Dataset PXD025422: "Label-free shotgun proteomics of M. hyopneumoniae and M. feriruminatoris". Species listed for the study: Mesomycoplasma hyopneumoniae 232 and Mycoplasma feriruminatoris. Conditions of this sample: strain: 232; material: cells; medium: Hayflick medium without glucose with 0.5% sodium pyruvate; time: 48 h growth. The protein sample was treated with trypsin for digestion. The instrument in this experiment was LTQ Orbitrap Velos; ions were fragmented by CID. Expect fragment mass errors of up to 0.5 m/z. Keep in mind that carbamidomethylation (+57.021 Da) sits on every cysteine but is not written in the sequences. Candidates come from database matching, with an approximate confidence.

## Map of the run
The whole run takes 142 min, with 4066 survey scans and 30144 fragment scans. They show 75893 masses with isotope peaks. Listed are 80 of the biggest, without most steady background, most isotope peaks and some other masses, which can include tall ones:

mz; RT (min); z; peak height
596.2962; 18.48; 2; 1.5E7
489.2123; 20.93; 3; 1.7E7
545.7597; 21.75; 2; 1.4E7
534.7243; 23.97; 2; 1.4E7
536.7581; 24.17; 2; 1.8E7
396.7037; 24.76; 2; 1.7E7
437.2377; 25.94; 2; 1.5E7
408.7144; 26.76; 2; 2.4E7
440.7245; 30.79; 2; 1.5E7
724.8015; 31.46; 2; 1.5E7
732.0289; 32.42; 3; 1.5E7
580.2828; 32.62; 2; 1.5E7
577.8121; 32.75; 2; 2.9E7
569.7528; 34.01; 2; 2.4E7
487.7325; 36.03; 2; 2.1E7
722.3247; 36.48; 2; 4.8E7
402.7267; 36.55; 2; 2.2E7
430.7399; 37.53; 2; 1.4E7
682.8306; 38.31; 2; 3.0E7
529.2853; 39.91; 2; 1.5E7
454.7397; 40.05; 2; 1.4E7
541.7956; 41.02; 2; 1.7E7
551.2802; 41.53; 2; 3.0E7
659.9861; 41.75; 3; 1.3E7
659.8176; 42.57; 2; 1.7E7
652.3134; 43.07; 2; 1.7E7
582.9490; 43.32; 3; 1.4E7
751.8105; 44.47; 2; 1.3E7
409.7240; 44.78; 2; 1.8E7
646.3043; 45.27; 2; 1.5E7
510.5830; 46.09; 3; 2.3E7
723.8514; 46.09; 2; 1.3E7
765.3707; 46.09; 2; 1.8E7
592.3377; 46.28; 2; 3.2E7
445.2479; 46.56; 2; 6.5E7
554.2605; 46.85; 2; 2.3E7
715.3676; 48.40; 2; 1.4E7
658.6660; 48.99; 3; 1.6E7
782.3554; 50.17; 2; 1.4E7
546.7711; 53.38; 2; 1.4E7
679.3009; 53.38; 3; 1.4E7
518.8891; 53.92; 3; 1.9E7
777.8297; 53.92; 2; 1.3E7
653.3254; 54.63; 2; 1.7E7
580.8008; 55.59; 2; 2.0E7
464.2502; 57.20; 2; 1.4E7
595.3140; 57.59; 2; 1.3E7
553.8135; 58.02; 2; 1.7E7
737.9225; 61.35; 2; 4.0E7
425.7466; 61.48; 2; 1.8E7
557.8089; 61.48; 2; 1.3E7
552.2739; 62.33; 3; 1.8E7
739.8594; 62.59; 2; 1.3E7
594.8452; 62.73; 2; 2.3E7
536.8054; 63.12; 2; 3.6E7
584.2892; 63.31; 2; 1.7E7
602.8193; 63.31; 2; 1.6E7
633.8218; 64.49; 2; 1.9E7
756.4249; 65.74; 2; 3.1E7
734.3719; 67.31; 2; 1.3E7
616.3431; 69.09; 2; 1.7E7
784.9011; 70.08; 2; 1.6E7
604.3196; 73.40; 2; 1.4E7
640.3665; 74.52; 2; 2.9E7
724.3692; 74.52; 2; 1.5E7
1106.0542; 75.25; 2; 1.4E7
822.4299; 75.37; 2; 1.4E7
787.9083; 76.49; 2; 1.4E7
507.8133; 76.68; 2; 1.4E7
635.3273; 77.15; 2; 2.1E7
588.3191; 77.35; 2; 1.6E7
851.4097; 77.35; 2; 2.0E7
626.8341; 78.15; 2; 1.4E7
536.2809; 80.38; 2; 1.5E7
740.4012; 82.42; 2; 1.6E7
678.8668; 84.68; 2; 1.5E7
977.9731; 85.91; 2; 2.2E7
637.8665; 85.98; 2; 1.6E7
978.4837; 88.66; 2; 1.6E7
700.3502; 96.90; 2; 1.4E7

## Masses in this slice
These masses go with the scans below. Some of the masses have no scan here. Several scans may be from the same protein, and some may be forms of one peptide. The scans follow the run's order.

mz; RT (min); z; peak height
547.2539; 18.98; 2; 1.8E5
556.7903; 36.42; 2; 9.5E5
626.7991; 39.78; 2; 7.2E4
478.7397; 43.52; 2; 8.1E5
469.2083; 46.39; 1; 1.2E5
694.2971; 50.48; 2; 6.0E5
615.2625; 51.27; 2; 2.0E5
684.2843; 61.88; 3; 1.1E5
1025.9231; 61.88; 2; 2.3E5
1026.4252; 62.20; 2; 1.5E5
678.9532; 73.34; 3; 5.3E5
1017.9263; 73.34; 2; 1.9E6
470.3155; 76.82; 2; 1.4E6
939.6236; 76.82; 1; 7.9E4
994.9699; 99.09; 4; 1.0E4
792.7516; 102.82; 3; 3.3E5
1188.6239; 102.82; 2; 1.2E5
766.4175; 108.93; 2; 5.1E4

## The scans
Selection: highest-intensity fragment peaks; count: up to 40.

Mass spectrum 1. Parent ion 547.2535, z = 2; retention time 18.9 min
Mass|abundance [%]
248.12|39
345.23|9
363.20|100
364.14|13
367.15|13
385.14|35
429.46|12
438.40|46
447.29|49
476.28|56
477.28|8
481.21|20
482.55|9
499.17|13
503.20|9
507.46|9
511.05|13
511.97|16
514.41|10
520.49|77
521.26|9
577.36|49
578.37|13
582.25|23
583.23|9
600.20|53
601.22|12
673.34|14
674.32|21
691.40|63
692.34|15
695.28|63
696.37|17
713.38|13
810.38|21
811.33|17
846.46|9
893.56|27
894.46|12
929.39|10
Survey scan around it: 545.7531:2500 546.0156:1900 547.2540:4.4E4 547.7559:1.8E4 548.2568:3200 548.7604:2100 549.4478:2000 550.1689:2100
Proposed peptide: EAN[+0.9840]SNTIDTK
Certainty: strong
Runners-up: EANSN[+0.9840]TIDTK - very weak
Fragment matches for the leading candidate:
y3	363.20
y6	691.40
y4	476.28
b6-H2O	600.20
y5	577.36
y8++	447.29
y2	248.12
b4-H2O	385.14
y8	893.56
y6-NH3	674.32
y6 13C	692.34
y6-H2O	673.34
y3 13C	364.14
y5 13C	578.37
b7-H2O	713.38
b5-H2O	499.17
y8 13C	894.46
b9-H2O	929.39
y3-H2O	345.23
b8	846.46
y4 13C	477.28

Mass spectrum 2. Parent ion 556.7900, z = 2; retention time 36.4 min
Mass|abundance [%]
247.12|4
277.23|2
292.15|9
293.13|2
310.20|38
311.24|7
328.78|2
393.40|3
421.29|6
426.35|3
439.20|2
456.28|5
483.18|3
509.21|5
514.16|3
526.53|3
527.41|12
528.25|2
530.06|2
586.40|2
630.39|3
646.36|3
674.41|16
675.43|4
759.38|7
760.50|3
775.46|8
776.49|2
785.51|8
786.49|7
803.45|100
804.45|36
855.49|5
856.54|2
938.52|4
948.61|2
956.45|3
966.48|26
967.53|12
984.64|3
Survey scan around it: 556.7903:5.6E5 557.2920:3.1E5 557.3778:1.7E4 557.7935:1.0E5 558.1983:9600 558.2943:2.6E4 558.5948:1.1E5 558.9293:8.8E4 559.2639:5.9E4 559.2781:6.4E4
Proposed peptide: RTPATFEYK
Certainty: very strong
Fragment matches:
b7	803.45
y2	310.20
b7 13C	804.45
b8	966.48
b6	674.41
b5	527.41
b8 13C	967.53
y2-H2O	292.15
a7	775.46
b7-H2O	785.51
y3-H2O	421.29
y7	855.49
b6 13C	675.43
b4	426.35
a6	646.36
y8	956.45
b5 13C	528.25
b8-H2O	948.61
y7 13C	856.54
y3	439.20
y4	586.40

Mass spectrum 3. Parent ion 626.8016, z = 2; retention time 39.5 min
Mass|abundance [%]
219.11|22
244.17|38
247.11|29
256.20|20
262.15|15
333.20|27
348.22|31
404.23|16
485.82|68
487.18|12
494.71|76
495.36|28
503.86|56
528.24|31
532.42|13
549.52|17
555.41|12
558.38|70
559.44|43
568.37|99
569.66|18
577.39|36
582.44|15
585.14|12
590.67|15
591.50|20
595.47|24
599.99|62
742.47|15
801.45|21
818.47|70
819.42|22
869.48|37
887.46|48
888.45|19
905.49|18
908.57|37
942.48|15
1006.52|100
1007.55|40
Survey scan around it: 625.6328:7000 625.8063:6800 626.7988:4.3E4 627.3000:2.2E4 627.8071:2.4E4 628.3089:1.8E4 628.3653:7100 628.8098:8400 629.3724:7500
Proposed peptide: unassigned

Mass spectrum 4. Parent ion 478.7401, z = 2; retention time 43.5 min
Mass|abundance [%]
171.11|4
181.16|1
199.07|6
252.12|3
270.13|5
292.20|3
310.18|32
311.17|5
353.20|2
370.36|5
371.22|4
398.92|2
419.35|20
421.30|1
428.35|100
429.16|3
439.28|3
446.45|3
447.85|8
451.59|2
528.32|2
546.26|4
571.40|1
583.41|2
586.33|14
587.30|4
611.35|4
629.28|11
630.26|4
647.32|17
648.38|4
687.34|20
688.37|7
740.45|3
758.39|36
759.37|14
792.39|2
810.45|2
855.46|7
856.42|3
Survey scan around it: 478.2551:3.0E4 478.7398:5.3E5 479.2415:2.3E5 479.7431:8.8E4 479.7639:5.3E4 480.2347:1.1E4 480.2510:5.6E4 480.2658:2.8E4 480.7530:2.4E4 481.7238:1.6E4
Compared with scan 2, this peptide measures about 156.10 Da lighter. Recurring here: that scan's y2, y3, y4 and y7. Shifted by that mass: that scan's b4 to 270.13 (b3 here), b7 to 647.32 (b6 here), b8 to 810.45 (b7 here).
Proposed peptide: TPATFEYK
Certainty: very strong
Fragment matches:
y7++	428.35
y6	758.39
y2	310.18
y5	687.34
y7-H2O++	419.35
b6	647.32
y6 13C	759.37
y4	586.33
b6-H2O	629.28
y5 13C	688.37
y7	855.46
b2	199.07
b3	270.13
a2	171.11
b6 13C	648.38
y4 13C	587.30
b6-H2O 13C	630.26
b3-H2O	252.12
y2-H2O	292.20
y7 13C	856.42
y6-H2O	740.45
y3	439.28
b7	810.45
b7-H2O	792.39
b4-H2O	353.20
b2-H2O	181.16

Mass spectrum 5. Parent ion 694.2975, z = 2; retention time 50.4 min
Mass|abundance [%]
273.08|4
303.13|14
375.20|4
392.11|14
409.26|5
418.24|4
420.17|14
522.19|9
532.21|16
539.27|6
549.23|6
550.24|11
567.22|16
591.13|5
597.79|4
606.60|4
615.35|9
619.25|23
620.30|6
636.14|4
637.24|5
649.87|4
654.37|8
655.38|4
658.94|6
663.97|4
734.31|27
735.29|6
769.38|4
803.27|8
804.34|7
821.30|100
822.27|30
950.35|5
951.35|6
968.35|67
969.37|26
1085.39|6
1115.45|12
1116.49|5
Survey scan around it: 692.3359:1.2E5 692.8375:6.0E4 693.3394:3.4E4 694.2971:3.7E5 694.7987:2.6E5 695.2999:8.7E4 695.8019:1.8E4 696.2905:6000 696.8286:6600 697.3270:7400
Proposed peptide: ASNFFSDSNDQR
Certainty: very strong
Fragment matches:
y7	821.30
y8	968.35
y7 13C	822.27
y6	734.31
y8 13C	969.37
y5	619.25
y4	532.21
b5	567.22
b4	420.17
a4	392.11
y2	303.13
y9	1115.45
b5-NH3	550.24
y10++	615.35
b6	654.37
y7-H2O	803.27
y5 13C	620.30
y8-NH3	951.35
y6 13C	735.29
b10	1085.39
a5	539.27
y11++	658.94
b5-H2O	549.23
y8-H2O	950.35
y9 13C	1116.49
b6-NH3	637.24
b3	273.08
b6 13C	655.38
b7	769.38
y3	418.24

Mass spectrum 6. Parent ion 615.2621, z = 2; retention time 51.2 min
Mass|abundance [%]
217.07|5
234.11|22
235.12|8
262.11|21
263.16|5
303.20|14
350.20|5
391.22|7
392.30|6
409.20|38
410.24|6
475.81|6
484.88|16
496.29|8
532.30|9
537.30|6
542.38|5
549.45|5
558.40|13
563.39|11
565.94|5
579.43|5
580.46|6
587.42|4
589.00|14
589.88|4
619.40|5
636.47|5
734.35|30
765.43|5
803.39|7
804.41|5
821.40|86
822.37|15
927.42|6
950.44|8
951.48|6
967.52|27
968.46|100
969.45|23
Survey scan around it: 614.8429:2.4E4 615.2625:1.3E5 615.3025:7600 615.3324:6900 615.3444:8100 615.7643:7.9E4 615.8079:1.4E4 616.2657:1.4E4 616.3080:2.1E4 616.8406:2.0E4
Against scan 5, the neutral mass is about 158.07 Da lighter. Recurring here: that scan's y2, y4, y5, y6, y7 and y8. Shifted by that mass: that scan's b4 to 262.11 (b2 here), b5 to 409.20 (b3 here), b6 to 496.29 (b4 here), b10 to 927.42 (b8 here).
Proposed peptide: NFFSDSNDQR
Certainty: very strong
Fragment matches:
y8	968.46
y7	821.40
b3	409.20
y6	734.35
y8 13C	969.45
a2	234.11
b2	262.11
y8++	484.88
y7 13C	822.37
y2	303.20
y9++	558.40
y4	532.30
b4	496.29
y8-H2O	950.44
b3-H2O	391.22
y7-H2O	803.39
b8	927.42
b3 13C	410.24
y5	619.40

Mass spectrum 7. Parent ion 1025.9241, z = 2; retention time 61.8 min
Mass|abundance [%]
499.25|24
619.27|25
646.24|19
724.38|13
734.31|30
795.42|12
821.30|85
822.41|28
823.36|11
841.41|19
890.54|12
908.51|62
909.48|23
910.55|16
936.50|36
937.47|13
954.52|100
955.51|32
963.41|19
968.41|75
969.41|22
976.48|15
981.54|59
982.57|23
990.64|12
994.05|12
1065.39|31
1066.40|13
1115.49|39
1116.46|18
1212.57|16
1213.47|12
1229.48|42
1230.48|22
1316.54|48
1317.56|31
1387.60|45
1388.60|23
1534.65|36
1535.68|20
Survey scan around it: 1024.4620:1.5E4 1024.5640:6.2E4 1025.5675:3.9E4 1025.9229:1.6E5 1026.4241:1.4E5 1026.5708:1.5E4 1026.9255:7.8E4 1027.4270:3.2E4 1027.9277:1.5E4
Against scan 5, this peptide measures about 663.25 Da heavier. Recurring here: that scan's y5, y6, y7, y8 and y9. Shifted by that mass: scan 5's b3 to 936.50 (b9 here).
Proposed peptide: ESSNVM[+15.9949]ASNFFSDSNDQR
Certainty: very strong
Fragment matches:
y7	821.30
y8	968.41
y11	1316.54
y12	1387.60
y10	1229.48
y9	1115.49
b9	936.50
y13	1534.65
b10-H2O	1065.39
y6	734.31
y5	619.27
b5-H2O	499.25
y12 13C	1388.60
y8 13C	969.41
y13 13C	1535.68
b6-H2O	646.24
y9 13C	1116.46
b11-H2O or y10-NH3	1212.57
b9 13C	937.47

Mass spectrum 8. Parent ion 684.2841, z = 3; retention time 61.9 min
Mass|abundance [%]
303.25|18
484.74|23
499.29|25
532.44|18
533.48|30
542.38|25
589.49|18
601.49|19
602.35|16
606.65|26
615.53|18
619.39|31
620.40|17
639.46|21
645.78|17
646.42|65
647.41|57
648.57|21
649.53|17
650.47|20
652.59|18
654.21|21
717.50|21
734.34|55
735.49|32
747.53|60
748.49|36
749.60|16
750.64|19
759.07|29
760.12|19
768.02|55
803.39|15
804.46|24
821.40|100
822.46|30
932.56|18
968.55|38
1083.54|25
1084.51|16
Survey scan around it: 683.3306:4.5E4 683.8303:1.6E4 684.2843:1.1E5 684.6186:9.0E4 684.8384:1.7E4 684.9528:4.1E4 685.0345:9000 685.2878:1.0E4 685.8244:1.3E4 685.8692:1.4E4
The same neutral mass as scan 7, in a different charge state and at about the same time. Shared peaks include that scan's y5, y6, y7 and y8.
Proposed peptide: ESSNVM[+15.9949]ASNFFSDSNDQR
Certainty: very strong
Fragment matches:
y7	821.40
b6-H2O	646.42
y13++	768.02
y6	734.34
y8	968.55
y5	619.39
b10-H2O++	533.48
y13-H2O++	759.07
b5-H2O	499.29
b10	1083.54
b10++	542.38
b8-H2O or y7-NH3	804.46
y4	532.44
y10++	615.53
y2	303.25
b10 13C	1084.51
y7-H2O	803.39

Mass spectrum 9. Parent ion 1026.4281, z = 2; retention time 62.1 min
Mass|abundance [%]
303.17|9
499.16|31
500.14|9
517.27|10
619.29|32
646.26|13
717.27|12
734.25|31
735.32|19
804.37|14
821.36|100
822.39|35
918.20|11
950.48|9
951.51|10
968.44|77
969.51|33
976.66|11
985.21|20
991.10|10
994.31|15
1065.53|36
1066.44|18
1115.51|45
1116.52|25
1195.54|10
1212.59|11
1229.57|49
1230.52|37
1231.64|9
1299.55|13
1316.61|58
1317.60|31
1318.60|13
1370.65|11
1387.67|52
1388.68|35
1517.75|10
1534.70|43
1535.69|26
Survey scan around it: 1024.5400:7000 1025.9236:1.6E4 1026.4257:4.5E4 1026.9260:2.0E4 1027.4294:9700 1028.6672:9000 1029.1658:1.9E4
Proposed peptide: ESSNVM[+15.9949]ASNFFSDSNDQR picked at isotope +1
Certainty: very strong
Fragment matches:
y7	821.36
y8	968.44
y11	1316.61
y12	1387.67
y10	1229.57
y9	1115.51
y13	1534.70
b10-H2O	1065.53
y12 13C	1388.68
y8 13C	969.51
y5	619.29
y6	734.25
b5-H2O	499.16
y13 13C	1535.69
y9 13C	1116.52
b7	735.32
b8-H2O or y7-NH3	804.37
b6-H2O	646.26
b12-H2O or y11-NH3	1299.55
b7-H2O or y6-NH3	717.27
y12-NH3	1370.65
y16++	918.20
b11-H2O or y10-NH3	1212.59
y8-NH3	951.51
b5	517.27
y2	303.17
y8-H2O	950.48

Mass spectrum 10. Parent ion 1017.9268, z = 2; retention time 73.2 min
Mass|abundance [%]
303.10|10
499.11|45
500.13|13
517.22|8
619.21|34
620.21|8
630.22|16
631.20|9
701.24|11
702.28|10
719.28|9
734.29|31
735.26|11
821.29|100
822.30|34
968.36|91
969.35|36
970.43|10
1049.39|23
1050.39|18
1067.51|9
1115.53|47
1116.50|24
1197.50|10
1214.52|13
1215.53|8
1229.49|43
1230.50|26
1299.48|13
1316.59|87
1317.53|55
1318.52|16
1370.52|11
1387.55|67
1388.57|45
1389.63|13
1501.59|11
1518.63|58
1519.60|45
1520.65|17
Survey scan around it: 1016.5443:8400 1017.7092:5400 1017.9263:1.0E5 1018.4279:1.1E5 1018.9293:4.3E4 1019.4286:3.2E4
Against scan 8, this peptide measures about 15.99 Da lighter. Recurring here: scan 8's y2, y5, y6, y7 and y8. Moved by the same mass: that scan's b10 to 1067.51.
Proposed peptide: ESSNVMASNFFSDSNDQR
Certainty: very strong
Fragment matches:
y7	821.29
y8	968.36
y11	1316.59
y12	1387.55
y13	1518.63
y11 13C	1317.53
y9	1115.53
b5-H2O	499.11
y13 13C	1519.60
y12 13C	1388.57
y10	1229.49
y8 13C	969.35
y7 13C	822.30
y5	619.21
y6	734.29
y10 13C	1230.50
y9 13C	1116.50
b10-H2O	1049.39
b6-H2O	630.22
y11-NH3	1299.48
b11	1214.52
y12-NH3	1370.52
b7-H2O	701.24
y6 13C	735.26
y13-NH3	1501.59
y2	303.10
b11-NH3	1197.50
b10	1067.51
b7	719.28
b5	517.22
b11 13C	1215.53

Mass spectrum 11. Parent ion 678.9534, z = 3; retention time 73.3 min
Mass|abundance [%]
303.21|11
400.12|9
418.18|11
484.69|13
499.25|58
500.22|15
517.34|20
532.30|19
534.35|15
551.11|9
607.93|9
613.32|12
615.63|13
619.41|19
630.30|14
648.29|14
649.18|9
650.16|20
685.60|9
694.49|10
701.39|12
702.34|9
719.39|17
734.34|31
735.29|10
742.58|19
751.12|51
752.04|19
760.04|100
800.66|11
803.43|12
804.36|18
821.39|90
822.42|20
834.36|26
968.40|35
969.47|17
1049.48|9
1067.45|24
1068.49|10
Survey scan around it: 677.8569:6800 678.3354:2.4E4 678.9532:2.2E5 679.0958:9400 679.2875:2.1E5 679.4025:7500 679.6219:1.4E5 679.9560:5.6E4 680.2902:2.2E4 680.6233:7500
The same neutral mass as scan 10, at another charge and at about the same time. Shared peaks include scan 10's b5, b7, b10, y2, y5, y6, y7 and y8.
Proposed peptide: ESSNVMASNFFSDSNDQR
Certainty: very strong
Fragment matches:
y13++	760.04
y7	821.39
b5-H2O	499.25
y8	968.40
y6	734.34
b10	1067.45
y7 13C	822.42
b5	517.34
y5	619.41
y4	532.30
y7-NH3	804.36
b7	719.39
y8 13C	969.47
b10++	534.35
b6-H2O	630.30
b6	648.29
y10++	615.63
b7-H2O	701.39
b4 or y3	418.18
y2	303.21
y12++	694.49
b10 13C	1068.49
y6 13C	735.29
b11++	607.93
b10-H2O	1049.48

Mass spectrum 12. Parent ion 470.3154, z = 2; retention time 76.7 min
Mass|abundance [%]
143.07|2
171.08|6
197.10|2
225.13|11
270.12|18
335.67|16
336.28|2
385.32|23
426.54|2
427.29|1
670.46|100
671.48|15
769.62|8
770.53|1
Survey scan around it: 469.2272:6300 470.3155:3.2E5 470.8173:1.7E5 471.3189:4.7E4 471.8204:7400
Proposed peptide: GLVPIVTLK
Certainty: strong
Fragment matches:
y6	670.46
y7++	385.32
b3	270.12
y6++	335.67
y6 13C	671.48
y7	769.62
b2	171.08
a2	143.07
y7 13C	770.53

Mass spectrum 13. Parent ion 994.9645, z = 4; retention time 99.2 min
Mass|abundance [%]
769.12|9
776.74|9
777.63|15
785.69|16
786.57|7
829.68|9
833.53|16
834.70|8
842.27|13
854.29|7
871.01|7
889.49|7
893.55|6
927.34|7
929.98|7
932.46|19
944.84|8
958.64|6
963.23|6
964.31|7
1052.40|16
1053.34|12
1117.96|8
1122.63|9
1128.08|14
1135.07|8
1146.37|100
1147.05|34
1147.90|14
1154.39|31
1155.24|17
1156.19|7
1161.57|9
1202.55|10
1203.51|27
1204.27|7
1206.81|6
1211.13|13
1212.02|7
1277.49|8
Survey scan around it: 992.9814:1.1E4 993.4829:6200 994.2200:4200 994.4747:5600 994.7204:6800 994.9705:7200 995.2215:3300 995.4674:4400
Proposed peptide: unidentified

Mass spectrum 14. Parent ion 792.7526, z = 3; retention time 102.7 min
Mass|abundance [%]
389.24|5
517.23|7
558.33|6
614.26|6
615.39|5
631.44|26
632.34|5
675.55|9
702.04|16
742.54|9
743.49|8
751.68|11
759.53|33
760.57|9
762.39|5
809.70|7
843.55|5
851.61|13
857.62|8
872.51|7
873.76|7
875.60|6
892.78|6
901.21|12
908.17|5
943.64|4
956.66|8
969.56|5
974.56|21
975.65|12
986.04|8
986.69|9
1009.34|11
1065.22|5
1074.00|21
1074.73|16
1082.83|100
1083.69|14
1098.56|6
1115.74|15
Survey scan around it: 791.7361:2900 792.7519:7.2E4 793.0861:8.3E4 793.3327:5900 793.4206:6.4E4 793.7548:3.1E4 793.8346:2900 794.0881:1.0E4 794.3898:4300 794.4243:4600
Proposed peptide: VIFSEVSLVSSLENIQNQQNK
Certainty: very strong
Fragment matches:
y19++	1082.83
y6	759.53
y5	631.44
b9	974.56
y12++	702.04
y9 or b20++	1115.74
y15++	851.61
y16++	901.21
b9 13C	975.65
y13++	751.68
y18++	1009.34
y6-NH3 or y13-H2O++	742.54
y6 13C	760.57
b6	675.55
y8	986.69
b8-H2O	857.62
b15++	809.70
y7	872.51
b16++	873.76
y4	517.23
y9-NH3	1098.56
b8	875.60
b7	762.39
y5 13C	632.34
y8-NH3	969.56
y3	389.24

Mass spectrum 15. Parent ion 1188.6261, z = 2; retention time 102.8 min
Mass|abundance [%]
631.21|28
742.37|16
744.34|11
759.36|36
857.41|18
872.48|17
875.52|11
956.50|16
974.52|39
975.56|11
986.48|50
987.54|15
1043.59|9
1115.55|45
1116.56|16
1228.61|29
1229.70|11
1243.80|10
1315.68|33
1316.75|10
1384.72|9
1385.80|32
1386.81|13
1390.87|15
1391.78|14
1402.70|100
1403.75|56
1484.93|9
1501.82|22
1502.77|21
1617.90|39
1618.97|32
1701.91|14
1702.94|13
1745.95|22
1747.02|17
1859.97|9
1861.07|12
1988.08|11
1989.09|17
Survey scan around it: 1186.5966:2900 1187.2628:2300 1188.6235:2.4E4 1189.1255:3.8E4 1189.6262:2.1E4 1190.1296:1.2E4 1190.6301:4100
The same neutral mass as scan 14, in a different charge state and at about the same time. The peaks in common include that scan's b8, b9, y5, y6, y7 and y8.
Proposed peptide: VIFSEVSLVSSLENIQNQQNK
Certainty: very strong
Fragment matches:
y12	1402.70
y12 13C	1403.75
y8	986.48
y9	1115.55
b15	1617.90
b9	974.52
y6	759.36
y11	1315.68
b15 13C	1618.97
y10	1228.61
y5	631.21
b16	1745.95
y13	1501.82
y13 13C	1502.77
b8-H2O	857.41
b16 13C	1747.02
y7	872.48
b9-H2O or y17-H2O++	956.50
y9 13C	1116.56
y6-NH3 or y13-H2O++	742.37
y8 13C	987.54
b13	1390.87
b13 13C	1391.78
y15	1701.91
y15 13C	1702.94
b17 13C	1861.07
b9 13C	975.56
y10 13C	1229.70
b18	1988.08
b7-H2O	744.34
b8	875.52
b12-H2O	1243.80
y11 13C	1316.75
b10-H2O	1043.59
y12-H2O	1384.72
b17	1859.97

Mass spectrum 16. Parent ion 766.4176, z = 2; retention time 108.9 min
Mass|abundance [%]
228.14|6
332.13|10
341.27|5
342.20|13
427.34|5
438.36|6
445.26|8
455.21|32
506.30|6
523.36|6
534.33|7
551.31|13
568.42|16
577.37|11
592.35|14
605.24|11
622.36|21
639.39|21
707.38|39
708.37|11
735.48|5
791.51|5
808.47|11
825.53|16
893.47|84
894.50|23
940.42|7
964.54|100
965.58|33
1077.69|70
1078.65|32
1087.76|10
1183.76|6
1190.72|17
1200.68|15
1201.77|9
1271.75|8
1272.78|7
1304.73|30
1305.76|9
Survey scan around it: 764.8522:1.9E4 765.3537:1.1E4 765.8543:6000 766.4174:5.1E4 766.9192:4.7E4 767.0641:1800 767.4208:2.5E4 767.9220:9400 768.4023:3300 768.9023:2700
Proposed peptide: NLNILAWDFIANK
Certainty: very strong
Fragment matches:
y8	964.54
y7	893.47
y9	1077.69
y6	707.38
y8 13C	965.58
b4	455.21
y9 13C	1078.65
y11	1304.73
y7 13C	894.50
b6-NH3	622.36
b6	639.39
y10	1190.72
b7	825.53
b5	568.42
b10	1200.68
y5	592.35
b5-NH3	551.31
b3	342.20
b7-NH3	808.47
y6 13C	708.37
y3	332.13
b9	1087.76
b10 13C	1201.77
y11 13C	1305.76
b11	1271.75
y4	445.26
b8	940.42
b11 13C	1272.78
b4-NH3	438.36
b2	228.14
b10-NH3	1183.76

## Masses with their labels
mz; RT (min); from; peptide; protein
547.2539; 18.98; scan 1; EAN[+0.9840]SNTIDTK (site uncertain); mhp481
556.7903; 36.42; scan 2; RTPATFEYK; nusG
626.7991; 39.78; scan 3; unassigned; -
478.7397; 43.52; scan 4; TPATFEYK; nusG
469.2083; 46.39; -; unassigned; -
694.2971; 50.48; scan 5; ASNFFSDSNDQR; mhp481
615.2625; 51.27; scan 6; NFFSDSNDQR; mhp481
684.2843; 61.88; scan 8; ESSNVM[+15.9949]ASNFFSDSNDQR; mhp481
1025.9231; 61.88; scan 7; ESSNVM[+15.9949]ASNFFSDSNDQR; mhp481
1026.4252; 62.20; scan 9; ESSNVM[+15.9949]ASNFFSDSNDQR picked at isotope +1; mhp481
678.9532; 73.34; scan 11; ESSNVMASNFFSDSNDQR; mhp481
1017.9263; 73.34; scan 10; ESSNVMASNFFSDSNDQR; mhp481
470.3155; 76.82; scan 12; GLVPIVTLK; mhp481
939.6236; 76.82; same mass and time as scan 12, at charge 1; GLVPIVTLK; mhp481
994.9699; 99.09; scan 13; unassigned; -
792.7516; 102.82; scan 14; VIFSEVSLVSSLENIQNQQNK; mhp481
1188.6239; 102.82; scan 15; VIFSEVSLVSSLENIQNQQNK; mhp481
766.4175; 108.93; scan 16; NLNILAWDFIANK; mhp481

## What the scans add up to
- Scans 1, 5, 6, 7, 8, 9, 10, 11, 12, 14, 15 and 16: 7 peptides of DUF2714 domain-containing protein (mhp481, Q600H4, Mesomycoplasma hyopneumoniae). These scans cover residues 11-20, 94-120, 127-139 and 162-182 of its 186 residues.
- Scans 2 and 4: 2 peptides of Transcription termination/antitermination protein NusG (nusG, Q5ZZQ0, Mesomycoplasma hyopneumoniae). These scans cover residues 175-183 of its 190 residues.